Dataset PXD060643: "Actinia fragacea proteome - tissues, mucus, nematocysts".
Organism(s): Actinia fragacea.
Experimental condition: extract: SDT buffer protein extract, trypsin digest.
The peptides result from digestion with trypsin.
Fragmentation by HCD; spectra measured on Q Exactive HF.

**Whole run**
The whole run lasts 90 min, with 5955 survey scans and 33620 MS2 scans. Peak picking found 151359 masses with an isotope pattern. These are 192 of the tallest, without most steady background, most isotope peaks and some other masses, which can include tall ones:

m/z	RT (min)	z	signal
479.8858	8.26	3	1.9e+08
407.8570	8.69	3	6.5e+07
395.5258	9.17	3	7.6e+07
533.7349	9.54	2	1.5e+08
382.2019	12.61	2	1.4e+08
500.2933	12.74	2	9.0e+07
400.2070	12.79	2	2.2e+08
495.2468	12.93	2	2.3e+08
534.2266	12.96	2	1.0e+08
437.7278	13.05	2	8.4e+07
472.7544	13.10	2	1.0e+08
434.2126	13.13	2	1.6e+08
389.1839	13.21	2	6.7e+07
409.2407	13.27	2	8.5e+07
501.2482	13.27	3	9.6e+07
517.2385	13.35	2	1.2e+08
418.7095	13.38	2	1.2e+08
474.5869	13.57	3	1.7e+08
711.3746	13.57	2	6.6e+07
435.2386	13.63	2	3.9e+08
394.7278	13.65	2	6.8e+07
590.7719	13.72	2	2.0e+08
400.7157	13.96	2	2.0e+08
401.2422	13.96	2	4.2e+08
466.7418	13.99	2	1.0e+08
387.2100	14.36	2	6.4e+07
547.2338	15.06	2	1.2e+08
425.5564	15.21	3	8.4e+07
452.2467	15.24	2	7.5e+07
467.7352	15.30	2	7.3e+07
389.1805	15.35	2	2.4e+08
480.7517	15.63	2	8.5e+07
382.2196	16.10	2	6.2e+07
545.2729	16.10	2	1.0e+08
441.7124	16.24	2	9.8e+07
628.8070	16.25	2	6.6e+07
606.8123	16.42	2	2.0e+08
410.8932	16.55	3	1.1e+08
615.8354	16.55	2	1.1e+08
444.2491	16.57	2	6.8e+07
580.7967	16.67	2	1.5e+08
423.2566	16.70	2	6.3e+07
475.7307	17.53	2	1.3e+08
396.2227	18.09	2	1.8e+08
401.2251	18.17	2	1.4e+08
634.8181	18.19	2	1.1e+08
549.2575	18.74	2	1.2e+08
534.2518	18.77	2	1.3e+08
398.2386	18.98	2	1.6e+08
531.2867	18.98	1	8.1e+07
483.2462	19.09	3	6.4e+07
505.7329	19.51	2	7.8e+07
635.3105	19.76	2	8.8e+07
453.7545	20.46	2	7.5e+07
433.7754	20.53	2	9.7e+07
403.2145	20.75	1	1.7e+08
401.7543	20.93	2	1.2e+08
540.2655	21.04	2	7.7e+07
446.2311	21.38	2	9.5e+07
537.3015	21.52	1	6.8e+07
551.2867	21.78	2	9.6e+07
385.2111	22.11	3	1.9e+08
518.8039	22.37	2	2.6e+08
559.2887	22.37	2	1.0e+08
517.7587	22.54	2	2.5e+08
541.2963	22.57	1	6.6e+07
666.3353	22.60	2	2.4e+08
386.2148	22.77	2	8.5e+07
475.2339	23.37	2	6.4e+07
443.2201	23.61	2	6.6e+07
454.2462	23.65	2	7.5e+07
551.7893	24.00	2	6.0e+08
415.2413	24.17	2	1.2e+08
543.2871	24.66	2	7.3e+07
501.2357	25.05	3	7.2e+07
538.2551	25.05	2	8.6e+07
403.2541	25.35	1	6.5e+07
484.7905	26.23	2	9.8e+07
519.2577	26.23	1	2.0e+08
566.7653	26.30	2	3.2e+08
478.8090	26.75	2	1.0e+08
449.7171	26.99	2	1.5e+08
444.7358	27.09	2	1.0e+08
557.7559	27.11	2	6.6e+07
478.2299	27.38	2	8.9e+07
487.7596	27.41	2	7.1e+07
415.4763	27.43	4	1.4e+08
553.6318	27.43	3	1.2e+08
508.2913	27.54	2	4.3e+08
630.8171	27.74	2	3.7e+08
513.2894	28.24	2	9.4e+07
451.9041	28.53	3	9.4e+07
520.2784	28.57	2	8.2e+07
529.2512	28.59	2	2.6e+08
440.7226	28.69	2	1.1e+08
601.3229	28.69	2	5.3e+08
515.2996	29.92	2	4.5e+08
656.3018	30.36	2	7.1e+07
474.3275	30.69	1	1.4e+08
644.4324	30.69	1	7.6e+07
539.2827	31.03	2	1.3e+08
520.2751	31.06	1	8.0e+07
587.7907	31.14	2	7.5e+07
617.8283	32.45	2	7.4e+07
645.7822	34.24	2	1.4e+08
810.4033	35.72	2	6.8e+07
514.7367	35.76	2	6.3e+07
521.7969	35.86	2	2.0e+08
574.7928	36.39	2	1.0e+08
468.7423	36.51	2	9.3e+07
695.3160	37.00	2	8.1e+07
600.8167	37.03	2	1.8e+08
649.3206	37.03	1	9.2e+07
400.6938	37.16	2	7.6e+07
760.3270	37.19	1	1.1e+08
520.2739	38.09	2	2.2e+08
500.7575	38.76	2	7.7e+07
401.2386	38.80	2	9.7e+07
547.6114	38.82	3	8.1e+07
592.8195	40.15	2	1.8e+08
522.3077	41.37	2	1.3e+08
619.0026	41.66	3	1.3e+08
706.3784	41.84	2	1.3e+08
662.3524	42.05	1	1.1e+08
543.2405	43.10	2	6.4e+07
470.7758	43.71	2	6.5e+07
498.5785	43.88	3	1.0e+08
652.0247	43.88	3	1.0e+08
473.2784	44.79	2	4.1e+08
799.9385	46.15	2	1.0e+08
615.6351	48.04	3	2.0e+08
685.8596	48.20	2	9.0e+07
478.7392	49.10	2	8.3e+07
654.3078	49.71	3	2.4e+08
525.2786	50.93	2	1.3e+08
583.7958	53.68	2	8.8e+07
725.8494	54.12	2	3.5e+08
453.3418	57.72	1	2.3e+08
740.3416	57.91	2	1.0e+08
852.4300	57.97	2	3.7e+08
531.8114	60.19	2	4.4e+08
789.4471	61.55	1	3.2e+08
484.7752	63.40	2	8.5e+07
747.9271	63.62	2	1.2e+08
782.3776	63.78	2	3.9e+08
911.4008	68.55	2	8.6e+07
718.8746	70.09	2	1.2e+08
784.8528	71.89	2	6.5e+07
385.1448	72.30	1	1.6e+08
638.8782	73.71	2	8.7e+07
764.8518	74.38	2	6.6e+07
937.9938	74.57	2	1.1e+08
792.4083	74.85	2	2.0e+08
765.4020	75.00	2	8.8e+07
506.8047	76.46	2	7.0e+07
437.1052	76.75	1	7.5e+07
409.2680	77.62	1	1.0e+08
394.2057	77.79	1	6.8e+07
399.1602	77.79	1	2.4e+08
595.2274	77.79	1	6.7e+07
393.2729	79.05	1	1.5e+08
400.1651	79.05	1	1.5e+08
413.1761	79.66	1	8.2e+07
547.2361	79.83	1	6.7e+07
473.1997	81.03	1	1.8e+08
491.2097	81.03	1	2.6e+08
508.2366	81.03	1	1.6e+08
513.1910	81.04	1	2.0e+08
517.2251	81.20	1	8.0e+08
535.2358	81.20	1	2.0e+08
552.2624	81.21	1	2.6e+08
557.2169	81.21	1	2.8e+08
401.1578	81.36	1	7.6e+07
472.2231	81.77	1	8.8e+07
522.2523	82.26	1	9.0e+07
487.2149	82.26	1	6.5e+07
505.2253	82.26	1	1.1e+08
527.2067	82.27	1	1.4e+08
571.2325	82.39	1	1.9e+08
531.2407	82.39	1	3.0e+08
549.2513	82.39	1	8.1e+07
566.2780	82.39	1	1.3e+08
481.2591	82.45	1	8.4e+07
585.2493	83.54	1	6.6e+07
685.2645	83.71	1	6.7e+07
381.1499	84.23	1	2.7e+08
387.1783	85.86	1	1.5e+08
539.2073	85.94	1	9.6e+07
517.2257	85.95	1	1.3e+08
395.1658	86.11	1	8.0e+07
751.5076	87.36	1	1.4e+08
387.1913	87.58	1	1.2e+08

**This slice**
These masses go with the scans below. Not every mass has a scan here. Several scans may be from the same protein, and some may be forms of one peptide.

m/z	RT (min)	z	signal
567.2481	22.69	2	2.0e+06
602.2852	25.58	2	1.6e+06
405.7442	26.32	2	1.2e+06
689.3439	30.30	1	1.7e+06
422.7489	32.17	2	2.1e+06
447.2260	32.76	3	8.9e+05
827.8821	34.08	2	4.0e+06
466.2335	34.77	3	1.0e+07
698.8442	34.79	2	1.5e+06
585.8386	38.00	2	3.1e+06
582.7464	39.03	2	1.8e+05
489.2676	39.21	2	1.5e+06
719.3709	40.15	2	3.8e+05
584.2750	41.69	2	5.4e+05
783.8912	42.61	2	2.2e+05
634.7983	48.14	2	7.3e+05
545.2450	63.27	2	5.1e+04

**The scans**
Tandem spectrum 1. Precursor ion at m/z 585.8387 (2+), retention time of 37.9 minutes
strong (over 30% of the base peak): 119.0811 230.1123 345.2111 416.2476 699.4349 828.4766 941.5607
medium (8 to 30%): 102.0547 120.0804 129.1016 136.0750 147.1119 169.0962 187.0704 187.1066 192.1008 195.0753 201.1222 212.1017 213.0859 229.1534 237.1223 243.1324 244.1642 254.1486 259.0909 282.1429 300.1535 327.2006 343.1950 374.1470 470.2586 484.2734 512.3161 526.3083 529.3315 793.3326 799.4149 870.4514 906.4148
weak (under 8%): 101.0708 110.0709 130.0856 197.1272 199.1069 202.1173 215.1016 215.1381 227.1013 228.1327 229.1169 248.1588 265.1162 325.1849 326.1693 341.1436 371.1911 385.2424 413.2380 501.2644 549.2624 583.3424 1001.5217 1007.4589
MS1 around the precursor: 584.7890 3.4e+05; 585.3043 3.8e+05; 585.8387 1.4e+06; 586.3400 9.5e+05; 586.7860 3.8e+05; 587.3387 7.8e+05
Marked peaks: 101.0708 (imm. Q), 102.0547 (imm. E), 129.1016 (y1-H2O), 130.0856 (y1-NH3), 147.1119 (y1), 169.0962 (AP internal), 187.0704 (EG internal), 199.1069 (PT internal), 202.1173 (a2), 212.1017 (b2-H2O), 213.0859 (b2-NH3), 215.1381 (LE-CO internal), 230.1123 (b2), 243.1324 (LE internal), 248.1588 (y2), 282.1429 (LEG-H2O internal), 300.1535 (LEG internal), 325.1849 (b3-H2O), 326.1693 (b3-NH3), 327.2006 (y3-H2O), 343.1950 (b3), 345.2111 (y3), 371.1911 (QLE internal), 413.2380 (LEGI internal), 416.2476 (y4), 526.3083 (y10-H2O²⁺), 529.3315 (y5), 699.4349 (y7), 828.4766 (y8), 941.5607 (y9)
Assignment: TQLEGIIAPTK
How sure: 0.99

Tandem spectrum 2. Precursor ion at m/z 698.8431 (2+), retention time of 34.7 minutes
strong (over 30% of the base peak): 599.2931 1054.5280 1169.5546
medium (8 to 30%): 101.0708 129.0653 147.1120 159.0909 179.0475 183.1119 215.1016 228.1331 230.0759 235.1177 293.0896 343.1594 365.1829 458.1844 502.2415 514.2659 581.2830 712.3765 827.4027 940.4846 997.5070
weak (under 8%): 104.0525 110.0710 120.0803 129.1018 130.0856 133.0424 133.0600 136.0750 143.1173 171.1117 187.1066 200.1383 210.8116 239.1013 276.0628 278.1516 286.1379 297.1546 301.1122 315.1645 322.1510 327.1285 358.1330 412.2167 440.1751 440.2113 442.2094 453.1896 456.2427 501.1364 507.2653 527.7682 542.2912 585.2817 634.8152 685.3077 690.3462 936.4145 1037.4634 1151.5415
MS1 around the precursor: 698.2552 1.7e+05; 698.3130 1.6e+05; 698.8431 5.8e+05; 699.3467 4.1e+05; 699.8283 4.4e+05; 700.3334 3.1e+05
Marked peaks: 101.0708 (a2), 104.0525 (imm. M), 110.0710 (imm. H), 129.0653 (b2), 129.1018 (y1-H2O), 130.0856 (y1-NH3), 143.1173 (AV-CO internal), 147.1120 (y1), 171.1117 (AV internal), 187.1066 (VD-CO internal), 200.1383 (a3), 215.1016 (VD internal), 228.1331 (b3), 230.0759 (DGG internal), 235.1177 (PH internal), 278.1516 (y2), 286.1379 (AVD internal), 315.1645 (a4), 322.1510 (PHS internal), 343.1594 (b4), 365.1829 (y3), 453.1896 (PHSM internal), 502.2415 (y4), 527.7682 (y10²⁺), 581.2830 (y5-H2O), 585.2817 (y11²⁺), 599.2931 (y5), 634.8152 (y12²⁺), 685.3077 (b8), 712.3765 (y6), 827.4027 (y7), 940.4846 (y8), 997.5070 (y9), 1054.5280 (y10), 1151.5415 (y11-H2O), 1169.5546 (y11)
Assignment: GAVDGGLDIPHSMK
How sure: 0.99

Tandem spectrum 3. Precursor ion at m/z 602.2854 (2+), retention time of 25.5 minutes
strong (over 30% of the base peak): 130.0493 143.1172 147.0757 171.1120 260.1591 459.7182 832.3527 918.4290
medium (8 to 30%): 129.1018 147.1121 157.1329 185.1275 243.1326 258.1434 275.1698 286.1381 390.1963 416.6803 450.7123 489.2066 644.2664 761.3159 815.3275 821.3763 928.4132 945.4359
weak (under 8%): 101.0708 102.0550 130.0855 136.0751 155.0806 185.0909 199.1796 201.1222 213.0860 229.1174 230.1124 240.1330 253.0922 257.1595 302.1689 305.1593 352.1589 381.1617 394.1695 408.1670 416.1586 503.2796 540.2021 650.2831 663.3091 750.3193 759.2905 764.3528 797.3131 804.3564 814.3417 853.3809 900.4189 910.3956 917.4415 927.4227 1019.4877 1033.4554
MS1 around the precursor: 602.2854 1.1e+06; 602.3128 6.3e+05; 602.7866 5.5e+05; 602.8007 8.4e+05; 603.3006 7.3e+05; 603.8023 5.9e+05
Marked peaks: 101.0708 (imm. Q), 129.1018 (y1-H2O), 130.0855 (y1-NH3), 143.1172 (a2), 147.1121 (y1), 171.1120 (b2), 257.1595 (y2-H2O), 258.1434 (a3), 275.1698 (y2), 286.1381 (b3), 390.1963 (y3), 450.7123 (y8-H2O²⁺), 459.7182 (y8²⁺), 644.2664 (PGTC[Propionamide]VD internal), 663.3091 (y5), 764.3528 (y6), 804.3564 (y7-NH3), 821.3763 (y7), 900.4189 (y8-H2O), 918.4290 (y8), 1033.4554 (y9)
Assignment: GLDPGTC[Propionamide]VDQK
How sure: 0.70

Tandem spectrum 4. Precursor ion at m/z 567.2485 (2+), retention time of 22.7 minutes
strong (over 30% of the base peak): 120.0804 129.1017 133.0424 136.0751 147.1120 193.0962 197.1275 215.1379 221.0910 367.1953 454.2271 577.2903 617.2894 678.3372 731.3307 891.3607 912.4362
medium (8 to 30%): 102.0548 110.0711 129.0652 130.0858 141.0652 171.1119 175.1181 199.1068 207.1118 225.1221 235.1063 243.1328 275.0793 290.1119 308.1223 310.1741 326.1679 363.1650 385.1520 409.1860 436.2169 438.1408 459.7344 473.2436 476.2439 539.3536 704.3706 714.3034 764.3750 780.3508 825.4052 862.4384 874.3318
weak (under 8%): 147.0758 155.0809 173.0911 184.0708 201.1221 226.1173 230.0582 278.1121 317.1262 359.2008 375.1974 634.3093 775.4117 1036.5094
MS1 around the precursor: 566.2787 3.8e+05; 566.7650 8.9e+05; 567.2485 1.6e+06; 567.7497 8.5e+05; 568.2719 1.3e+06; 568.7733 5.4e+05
Marked peaks: 102.0548 (a1), 129.1017 (y1-H2O), 130.0858 (y1-NH3), 133.0424 (imm. C(cam)), 136.0751 (imm. Y), 147.1120 (y1), 215.1379 (a2), 225.1221 (b2-H2O), 243.1328 (b2), 290.1119 (YSG-H2O internal), 308.1223 (YSG internal), 310.1741 (y2), 367.1953 (y3), 385.1520 (b3-H2O), 436.2169 (y4-H2O), 438.1408 (C[Carbamidomethyl]NY internal), 454.2271 (y4), 617.2894 (y5), 714.3034 (y6-NH3), 731.3307 (y6), 874.3318 (y7-NH3), 891.3607 (y7)
Assignment: ELC[Carbamidomethyl]NYSGYK
How sure: 0.99

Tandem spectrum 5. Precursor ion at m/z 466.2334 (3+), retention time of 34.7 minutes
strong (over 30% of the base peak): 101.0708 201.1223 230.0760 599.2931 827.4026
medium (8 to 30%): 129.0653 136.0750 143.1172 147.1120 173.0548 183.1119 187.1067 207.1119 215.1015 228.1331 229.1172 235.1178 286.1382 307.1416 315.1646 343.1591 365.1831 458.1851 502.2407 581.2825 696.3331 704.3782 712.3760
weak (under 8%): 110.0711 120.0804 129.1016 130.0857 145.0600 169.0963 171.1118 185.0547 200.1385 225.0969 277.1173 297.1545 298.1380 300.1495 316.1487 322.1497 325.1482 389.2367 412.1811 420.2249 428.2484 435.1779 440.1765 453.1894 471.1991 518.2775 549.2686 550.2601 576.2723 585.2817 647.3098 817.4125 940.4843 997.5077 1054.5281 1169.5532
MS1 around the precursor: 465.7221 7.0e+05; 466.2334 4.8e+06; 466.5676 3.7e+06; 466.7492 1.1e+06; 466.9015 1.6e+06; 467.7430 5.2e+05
Same neutral mass as scan 2, at another charge and at about the same time. Shared peaks include scan 2's y5, y6, y7, y8, y9, y10, y11 and y11²⁺.
Marked peaks: 101.0708 (a2), 110.0711 (imm. H), 129.0653 (b2), 129.1016 (y1-H2O), 130.0857 (y1-NH3), 143.1172 (AV-CO internal), 145.0600 (DG-CO internal), 147.1120 (y1), 171.1118 (AV internal), 173.0548 (DG internal), 187.1067 (VD-CO internal), 200.1385 (a3), 201.1223 (LD-CO internal), 215.1015 (VD internal), 225.0969 (HS internal), 228.1331 (b3), 229.1172 (LD internal), 230.0760 (DGG internal), 235.1178 (PH internal), 286.1382 (AVD internal), 300.1495 (y5²⁺), 315.1646 (a4), 322.1497 (PHS internal), 325.1482 (b4-H2O), 343.1591 (b4), 365.1831 (y3), 453.1894 (PHSM internal), 502.2407 (y4), 576.2723 (y11-H2O²⁺), 581.2825 (y5-H2O), 585.2817 (y11²⁺), 599.2931 (y5), 712.3760 (y6), 827.4026 (y7), 940.4843 (y8), 997.5077 (y9), 1054.5281 (y10), 1169.5532 (y11)
Assignment: GAVDGGLDIPHSMK
How sure: 0.99

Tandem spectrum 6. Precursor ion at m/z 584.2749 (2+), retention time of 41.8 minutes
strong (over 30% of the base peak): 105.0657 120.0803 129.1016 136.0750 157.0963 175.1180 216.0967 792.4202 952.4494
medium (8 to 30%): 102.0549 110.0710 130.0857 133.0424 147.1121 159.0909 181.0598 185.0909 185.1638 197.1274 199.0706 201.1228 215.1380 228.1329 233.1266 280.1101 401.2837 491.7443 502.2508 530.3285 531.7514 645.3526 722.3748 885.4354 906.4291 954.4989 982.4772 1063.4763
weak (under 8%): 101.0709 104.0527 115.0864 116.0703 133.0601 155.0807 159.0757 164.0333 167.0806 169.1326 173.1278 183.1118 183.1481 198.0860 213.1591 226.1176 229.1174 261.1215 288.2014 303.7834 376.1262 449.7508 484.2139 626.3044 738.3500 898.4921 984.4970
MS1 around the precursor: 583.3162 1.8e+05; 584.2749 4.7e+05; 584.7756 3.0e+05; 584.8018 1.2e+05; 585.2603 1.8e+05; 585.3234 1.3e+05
Marked peaks: 101.0709 (imm. Q), 102.0549 (imm. E), 120.0803 (imm. F), 133.0424 (imm. C(cam)), 175.1180 (y1), 198.0860 (b2-H2O), 199.0706 (b2-NH3), 216.0967 (b2), 288.2014 (y2), 376.1262 (b3), 401.2837 (y3), 530.3285 (y4), 531.7514 (y8-H2O²⁺), 645.3526 (y5), 792.4202 (y6), 952.4494 (y7), 1063.4763 (y8-NH3)
Assignment: SQC[Carbamidomethyl]FDELIR
How sure: 0.99

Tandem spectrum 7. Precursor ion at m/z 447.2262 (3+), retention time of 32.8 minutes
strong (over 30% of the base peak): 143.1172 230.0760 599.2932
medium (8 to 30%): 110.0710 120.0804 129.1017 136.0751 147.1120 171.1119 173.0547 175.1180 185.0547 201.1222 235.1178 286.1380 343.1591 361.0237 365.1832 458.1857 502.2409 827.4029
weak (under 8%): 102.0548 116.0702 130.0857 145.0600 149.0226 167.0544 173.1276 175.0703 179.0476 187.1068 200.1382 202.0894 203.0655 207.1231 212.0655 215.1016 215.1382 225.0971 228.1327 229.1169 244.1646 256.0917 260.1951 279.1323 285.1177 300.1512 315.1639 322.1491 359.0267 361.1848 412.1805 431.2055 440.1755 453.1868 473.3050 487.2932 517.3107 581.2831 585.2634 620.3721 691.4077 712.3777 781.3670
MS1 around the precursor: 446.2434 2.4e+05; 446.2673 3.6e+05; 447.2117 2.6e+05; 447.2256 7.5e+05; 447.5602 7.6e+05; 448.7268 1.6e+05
Compared with scan 2, the neutral mass is about 57.01 Da lighter. Recurring here: scan 2's y1, y3, y4, y5, y6 and y7. Moved by the same mass: that scan's b3 to 171.1119 (b2 here), b4 to 286.1380 (b3 here).
Marked peaks: 110.0710 (imm. H), 129.1017 (y1-H2O), 130.0857 (y1-NH3), 143.1172 (a2), 145.0600 (DG-CO internal), 147.1120 (y1), 171.1119 (b2), 173.0547 (DG internal), 187.1068 (VD-CO internal), 201.1222 (LD-CO internal), 207.1231 (PH-CO internal), 215.1016 (VD internal), 225.0971 (HS internal), 228.1327 (GGL internal), 229.1169 (LD internal), 230.0760 (DGG internal), 235.1178 (PH internal), 286.1380 (b3), 300.1512 (y5²⁺), 315.1639 (a4), 322.1491 (PHS internal), 343.1591 (b4), 365.1832 (y3), 453.1868 (PHSM internal), 502.2409 (y4), 581.2831 (y5-H2O), 599.2932 (y5), 712.3777 (y6), 827.4029 (y7)
Assignment: AVDGGLDIPHSMK
How sure: 0.99

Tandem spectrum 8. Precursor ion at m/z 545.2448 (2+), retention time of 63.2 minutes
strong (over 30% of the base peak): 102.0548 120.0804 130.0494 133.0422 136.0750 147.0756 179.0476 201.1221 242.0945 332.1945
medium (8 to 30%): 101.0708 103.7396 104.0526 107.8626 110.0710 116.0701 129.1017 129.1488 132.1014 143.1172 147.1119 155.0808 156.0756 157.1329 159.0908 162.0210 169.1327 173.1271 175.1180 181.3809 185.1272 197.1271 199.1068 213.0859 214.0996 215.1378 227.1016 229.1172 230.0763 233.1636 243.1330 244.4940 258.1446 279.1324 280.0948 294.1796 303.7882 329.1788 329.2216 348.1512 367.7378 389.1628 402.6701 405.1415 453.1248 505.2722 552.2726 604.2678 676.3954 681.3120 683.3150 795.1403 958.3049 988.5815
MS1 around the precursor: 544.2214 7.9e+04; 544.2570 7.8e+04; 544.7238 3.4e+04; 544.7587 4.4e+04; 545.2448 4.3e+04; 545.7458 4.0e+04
Marked peaks: nothing assigned
Assignment: no peptide assigned

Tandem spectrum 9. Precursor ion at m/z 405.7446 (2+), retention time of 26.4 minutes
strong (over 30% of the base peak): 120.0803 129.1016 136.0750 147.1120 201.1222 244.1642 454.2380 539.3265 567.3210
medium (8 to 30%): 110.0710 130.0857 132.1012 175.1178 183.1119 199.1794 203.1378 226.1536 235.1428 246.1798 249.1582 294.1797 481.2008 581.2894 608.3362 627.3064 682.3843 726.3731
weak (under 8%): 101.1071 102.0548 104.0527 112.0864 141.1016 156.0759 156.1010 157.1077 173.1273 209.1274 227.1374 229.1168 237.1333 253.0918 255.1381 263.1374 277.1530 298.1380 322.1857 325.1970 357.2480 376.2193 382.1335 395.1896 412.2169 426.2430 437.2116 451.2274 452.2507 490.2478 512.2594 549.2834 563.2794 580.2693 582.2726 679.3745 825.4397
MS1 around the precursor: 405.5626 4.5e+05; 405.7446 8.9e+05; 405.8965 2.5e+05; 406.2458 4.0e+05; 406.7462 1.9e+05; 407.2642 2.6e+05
Marked peaks: 101.1071 (imm. K), 102.0548 (imm. E), 112.0864 (imm. R-NH3), 129.1016 (y1-H2O), 130.0857 (y1-NH3), 147.1120 (y1), 226.1536 (y2-H2O), 227.1374 (y2-NH3), 237.1333 (b2-NH3), 244.1642 (y2), 298.1380 (PAE internal), 325.1970 (b3), 357.2480 (y3), 426.2430 (a4), 437.2116 (b4-NH3), 454.2380 (b4), 539.3265 (a5), 567.3210 (b5)
Assignment: RPAEIPK
How sure: 0.95

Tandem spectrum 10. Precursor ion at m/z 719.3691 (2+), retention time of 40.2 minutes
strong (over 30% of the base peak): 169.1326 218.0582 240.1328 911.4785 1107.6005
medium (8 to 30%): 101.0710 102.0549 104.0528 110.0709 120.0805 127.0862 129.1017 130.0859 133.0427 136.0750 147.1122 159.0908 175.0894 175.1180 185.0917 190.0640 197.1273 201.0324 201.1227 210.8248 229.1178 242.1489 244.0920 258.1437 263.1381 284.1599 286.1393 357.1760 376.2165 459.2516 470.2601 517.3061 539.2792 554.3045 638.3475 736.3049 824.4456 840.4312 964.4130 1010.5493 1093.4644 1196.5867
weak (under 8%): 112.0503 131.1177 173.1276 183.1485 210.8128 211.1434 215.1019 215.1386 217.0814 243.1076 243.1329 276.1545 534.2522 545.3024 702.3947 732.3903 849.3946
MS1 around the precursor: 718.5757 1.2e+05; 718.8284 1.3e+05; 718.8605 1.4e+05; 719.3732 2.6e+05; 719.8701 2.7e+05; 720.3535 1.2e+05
Marked peaks: 101.0710 (imm. Q), 129.1017 (y1-H2O), 130.0859 (y1-NH3), 133.0427 (imm. C(cam)), 136.0750 (imm. Y), 147.1122 (y1), 169.1326 (PV-CO internal), 183.1485 (IP-CO internal), 190.0640 (a2), 197.1273 (PV internal), 211.1434 (IP internal), 218.0582 (b2), 258.1437 (y2-NH3), 263.1381 (VY internal), 284.1599 (PVS internal), 376.2165 (y3), 470.2601 (PVSSV internal), 539.2792 (y4), 545.3024 (y10-H2O²⁺), 554.3045 (y10²⁺), 638.3475 (y5), 824.4456 (y7), 911.4785 (y8), 1010.5493 (y9), 1107.6005 (y10)
Assignment: GC[Carbamidomethyl]IPVSSVVYTQK
How sure: 0.99

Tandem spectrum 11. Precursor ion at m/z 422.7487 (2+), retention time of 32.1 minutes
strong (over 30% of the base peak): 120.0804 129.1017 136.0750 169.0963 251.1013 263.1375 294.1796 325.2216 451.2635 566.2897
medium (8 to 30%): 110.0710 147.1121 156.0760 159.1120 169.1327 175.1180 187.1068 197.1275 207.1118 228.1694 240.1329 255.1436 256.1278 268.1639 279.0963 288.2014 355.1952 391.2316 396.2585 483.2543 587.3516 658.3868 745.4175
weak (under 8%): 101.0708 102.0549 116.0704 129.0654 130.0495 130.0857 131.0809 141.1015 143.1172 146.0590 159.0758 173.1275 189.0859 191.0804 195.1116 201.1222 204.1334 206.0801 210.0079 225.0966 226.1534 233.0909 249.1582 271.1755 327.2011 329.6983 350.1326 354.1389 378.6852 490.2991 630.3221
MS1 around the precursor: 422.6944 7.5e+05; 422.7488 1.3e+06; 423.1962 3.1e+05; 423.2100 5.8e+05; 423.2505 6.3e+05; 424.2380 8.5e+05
Marked peaks: 120.0804 (imm. F), 159.1120 (a2), 169.0963 (b2-H2O), 187.1068 (b2), 240.1329 (b3-H2O), 256.1278 (SAP internal), 263.1375 (y2), 268.1639 (APV internal), 294.1796 (y5²⁺), 325.2216 (PVK internal), 327.2011 (a4), 329.6983 (y6²⁺), 355.1952 (b4), 391.2316 (y3), 396.2585 (APVK internal), 490.2991 (y4), 587.3516 (y5), 658.3868 (y6), 745.4175 (y7)
Assignment: VSAPVKPF
How sure: 0.99

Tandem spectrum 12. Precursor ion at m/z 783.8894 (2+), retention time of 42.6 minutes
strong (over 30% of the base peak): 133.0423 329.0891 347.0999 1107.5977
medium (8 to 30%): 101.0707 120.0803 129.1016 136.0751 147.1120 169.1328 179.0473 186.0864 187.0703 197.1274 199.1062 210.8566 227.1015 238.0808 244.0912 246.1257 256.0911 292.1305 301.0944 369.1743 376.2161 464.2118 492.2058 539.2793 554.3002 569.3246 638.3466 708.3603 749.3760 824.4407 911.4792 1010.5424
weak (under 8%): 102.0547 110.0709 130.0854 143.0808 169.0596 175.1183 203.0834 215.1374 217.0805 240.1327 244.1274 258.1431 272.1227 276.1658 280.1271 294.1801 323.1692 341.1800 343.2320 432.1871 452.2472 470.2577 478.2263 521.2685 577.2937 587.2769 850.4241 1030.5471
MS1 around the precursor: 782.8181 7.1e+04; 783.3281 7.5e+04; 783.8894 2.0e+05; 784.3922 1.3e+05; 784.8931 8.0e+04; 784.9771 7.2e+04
Relative to scan 10, this peptide measures about 129.04 Da heavier. Recurring here: scan 10's y3, y4, y5, y7, y8, y9, y10 and y10²⁺. Shifted by that mass: that scan's b2 to 347.0999 (b3 here).
Marked peaks: 101.0707 (imm. Q), 102.0547 (a1), 129.1016 (y1-H2O), 130.0854 (y1-NH3), 133.0423 (imm. C(cam)), 136.0751 (imm. Y), 147.1120 (y1), 169.0596 (b2-H2O), 169.1328 (PV-CO internal), 187.0703 (b2), 197.1274 (PV internal), 258.1431 (y2-NH3), 329.0891 (b3-H2O), 347.0999 (b3), 376.2161 (y3), 470.2577 (PVSSV internal), 521.2685 (y4-H2O), 539.2793 (y4), 554.3002 (y10²⁺), 569.3246 (PVSSVV internal), 638.3466 (y5), 824.4407 (y7), 911.4792 (y8), 1010.5424 (y9), 1107.5977 (y10)
Assignment: EGC[Carbamidomethyl]IPVSSVVYTQK
How sure: 0.99

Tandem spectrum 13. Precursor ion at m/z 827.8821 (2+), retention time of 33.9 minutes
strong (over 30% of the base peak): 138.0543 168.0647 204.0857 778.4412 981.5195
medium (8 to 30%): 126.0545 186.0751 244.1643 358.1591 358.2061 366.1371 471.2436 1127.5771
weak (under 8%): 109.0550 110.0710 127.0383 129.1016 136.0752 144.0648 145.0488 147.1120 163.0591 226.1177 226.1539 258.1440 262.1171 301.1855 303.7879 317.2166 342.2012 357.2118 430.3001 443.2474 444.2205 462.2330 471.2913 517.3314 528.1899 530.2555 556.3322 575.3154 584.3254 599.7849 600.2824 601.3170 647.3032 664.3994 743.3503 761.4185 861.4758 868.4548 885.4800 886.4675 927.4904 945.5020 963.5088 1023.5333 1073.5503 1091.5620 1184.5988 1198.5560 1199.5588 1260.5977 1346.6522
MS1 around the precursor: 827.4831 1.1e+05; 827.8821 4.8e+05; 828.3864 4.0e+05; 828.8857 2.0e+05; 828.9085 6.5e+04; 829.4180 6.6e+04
Marked peaks: 129.1016 (y1-H2O), 138.0543 (HexNAc fragment oxonium), 144.0648 (HexNAc fragment oxonium), 147.1120 (y1), 168.0647 (HexNAc-2H2O oxonium), 186.0751 (HexNAc-H2O oxonium), 204.0857 (HexNAc oxonium), 262.1171 (b2), 317.2166 (y3), 366.1371 (HexHexNAc oxonium), 430.3001 (y4), 444.2205 (b4-H2O), 462.2330 (b4), 517.3314 (y5), 528.1899 (Hex2HexNAc oxonium), 575.3154 (b5), 664.3994 (y6), 778.4412 (Y0), 981.5195 (Y1), 1127.5771 (Y1+Fuc), 1184.5988 (Y2), 1346.6522 (Y3)
Assignment: N[Glycan:HexNAc2Hex2Fuc1]FSILGK
How sure: 0.90

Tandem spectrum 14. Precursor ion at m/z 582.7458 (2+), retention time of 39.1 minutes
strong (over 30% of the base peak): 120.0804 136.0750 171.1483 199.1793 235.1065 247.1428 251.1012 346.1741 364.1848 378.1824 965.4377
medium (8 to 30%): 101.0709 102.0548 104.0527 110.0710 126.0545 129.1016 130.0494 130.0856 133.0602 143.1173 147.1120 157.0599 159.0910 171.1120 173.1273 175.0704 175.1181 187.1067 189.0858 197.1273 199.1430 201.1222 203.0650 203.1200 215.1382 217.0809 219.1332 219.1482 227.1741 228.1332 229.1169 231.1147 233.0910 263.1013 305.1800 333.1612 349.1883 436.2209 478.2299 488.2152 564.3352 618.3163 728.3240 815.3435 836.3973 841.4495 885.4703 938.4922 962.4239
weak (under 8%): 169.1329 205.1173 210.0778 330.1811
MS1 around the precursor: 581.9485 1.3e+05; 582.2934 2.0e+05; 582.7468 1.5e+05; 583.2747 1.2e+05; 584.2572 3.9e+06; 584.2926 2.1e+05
Marked peaks: 102.0548 (imm. E), 104.0527 (imm. M), 120.0804 (imm. F), 129.1016 (y1-H2O), 130.0856 (y1-NH3), 136.0750 (imm. Y), 147.1120 (y1), 175.0704 (a2), 187.1067 (y2-NH3), 203.0650 (b2), 305.1800 (y3), 436.2209 (y4), 728.3240 (y6), 962.4239 (y8)
Assignment: SDFSEYMTGK
How sure: 0.85

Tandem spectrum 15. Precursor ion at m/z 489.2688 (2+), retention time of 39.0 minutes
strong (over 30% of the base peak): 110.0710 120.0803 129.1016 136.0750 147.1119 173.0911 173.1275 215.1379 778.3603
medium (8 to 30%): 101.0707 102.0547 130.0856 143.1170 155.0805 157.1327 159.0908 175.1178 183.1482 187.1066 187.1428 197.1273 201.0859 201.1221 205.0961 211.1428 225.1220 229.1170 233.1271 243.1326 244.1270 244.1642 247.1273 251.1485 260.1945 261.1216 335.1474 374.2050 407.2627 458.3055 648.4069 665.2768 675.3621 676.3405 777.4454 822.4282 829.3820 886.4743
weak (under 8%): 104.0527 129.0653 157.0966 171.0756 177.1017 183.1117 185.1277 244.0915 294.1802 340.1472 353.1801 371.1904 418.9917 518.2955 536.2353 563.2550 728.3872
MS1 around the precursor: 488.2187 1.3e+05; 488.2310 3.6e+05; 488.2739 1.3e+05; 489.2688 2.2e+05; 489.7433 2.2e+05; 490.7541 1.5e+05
Marked peaks: 101.0707 (imm. Q), 102.0547 (imm. E), 120.0803 (imm. F), 129.1016 (y1-H2O), 130.0856 (y1-NH3), 147.1119 (y1), 173.0911 (a2), 201.0859 (b2), 260.1945 (y2), 353.1801 (EIQ-H2O internal), 371.1904 (EIQ internal), 407.2627 (y3), 518.2955 (y4-NH3), 648.4069 (y5), 777.4454 (y6)
Assignment: AEEIQFLK
How sure: 0.85

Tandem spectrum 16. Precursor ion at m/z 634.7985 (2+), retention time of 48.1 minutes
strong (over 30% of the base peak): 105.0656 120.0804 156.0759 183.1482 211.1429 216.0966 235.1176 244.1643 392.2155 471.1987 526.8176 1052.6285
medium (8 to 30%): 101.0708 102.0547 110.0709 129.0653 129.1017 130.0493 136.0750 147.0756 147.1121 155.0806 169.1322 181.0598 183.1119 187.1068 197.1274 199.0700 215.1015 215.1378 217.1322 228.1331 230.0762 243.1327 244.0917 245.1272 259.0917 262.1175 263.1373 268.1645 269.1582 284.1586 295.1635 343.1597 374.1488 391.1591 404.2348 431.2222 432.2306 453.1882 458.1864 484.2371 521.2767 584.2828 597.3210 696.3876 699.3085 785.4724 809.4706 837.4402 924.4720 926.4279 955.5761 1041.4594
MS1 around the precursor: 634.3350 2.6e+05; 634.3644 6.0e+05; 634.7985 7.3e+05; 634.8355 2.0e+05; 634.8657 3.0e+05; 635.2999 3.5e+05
Compared with scan 2, this peptide measures about 128.09 Da lighter. Recurring here: that scan's b2, b3 and b4. Shifted by that mass: scan 2's y4 to 374.1488 (y3 here), y5 to 471.1987 (y4 here), y6 to 584.2828 (y5 here), y7 to 699.3085 (y6 here), y10 to 926.4279 (y9 here).
Marked peaks: 101.0708 (a2), 110.0709 (imm. H), 129.0653 (b2), 228.1331 (b3), 343.1597 (b4), 374.1488 (y3), 453.1882 (y4-H2O), 471.1987 (y4), 584.2828 (y5), 699.3085 (y6), 926.4279 (y9), 1041.4594 (y10)
Assignment: GAVDGGLDIPHSM
How sure: 0.99

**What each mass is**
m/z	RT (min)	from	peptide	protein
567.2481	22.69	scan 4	ELC[Carbamidomethyl]NYSGYK	Large ribosomal subunit protein eL24 (A0A6P8IQ63)
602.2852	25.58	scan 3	GLDPGTC[Propionamide]VDQK (uncertain)	ZP domain-containing protein-like isoform X1 (A0A6P8IIX6), if the peptide is right
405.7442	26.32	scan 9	RPAEIPK	Mammalian ependymin-related protein 1-like (A0A6P8I695)
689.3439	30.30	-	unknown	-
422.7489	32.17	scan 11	VSAPVKPF	ZP domain-containing protein-like isoform X1 (A0A6P8IIX6)
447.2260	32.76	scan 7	AVDGGLDIPHSMK	Large ribosomal subunit protein uL18 (A0A6P8IBE7)
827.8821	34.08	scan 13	N[Glycan:HexNAc2Hex2Fuc1]FSILGK	Mammalian ependymin-related protein 1-like (A0A6P8I695)
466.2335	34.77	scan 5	GAVDGGLDIPHSMK	Large ribosomal subunit protein uL18 (A0A6P8IBE7)
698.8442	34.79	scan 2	GAVDGGLDIPHSMK	Large ribosomal subunit protein uL18 (A0A6P8IBE7)
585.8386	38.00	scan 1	TQLEGIIAPTK	Uncharacterized protein LOC116290098 (A0A6P8HD00)
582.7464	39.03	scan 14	SDFSEYMTGK	Transcriptional repressor protein YY1-like isoform X1 (A0A6P8IF63)
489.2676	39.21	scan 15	AEEIQFLK	Uncharacterized protein LOC116290098 (A0A6P8HD00)
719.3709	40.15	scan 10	GC[Carbamidomethyl]IPVSSVVYTQK	Mammalian ependymin-related protein 1-like (A0A6P8I695)
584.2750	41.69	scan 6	SQC[Carbamidomethyl]FDELIR	Uncharacterized protein LOC116290098 (A0A6P8HD00)
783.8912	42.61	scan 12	EGC[Carbamidomethyl]IPVSSVVYTQK	Mammalian ependymin-related protein 1-like (A0A6P8I695)
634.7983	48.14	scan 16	GAVDGGLDIPHSM	Large ribosomal subunit protein uL18 (A0A6P8IBE7)
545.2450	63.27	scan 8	unknown	-

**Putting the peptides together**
- Scans 1, 6 and 15: 3 peptides of Uncharacterized protein LOC116290098 (LOC116290098, A0A6P8HD00, Actinia tenebrosa). These scans cover residues 712-720, 816-823 and 831-841 of its 842 residues.
- Scans 2, 5, 7 and 16: 3 peptides of Large ribosomal subunit protein uL18 (LOC116297925, A0A6P8IBE7, Actinia tenebrosa). These scans cover residues 165-178 of its 296 residues.
- Scans 9, 10, 12 and 13: 4 peptides of Mammalian ependymin-related protein 1-like (LOC116299581, A0A6P8I695, Actinia tenebrosa). These scans cover residues 40-46, 106-112 and 156-169 of its 209 residues.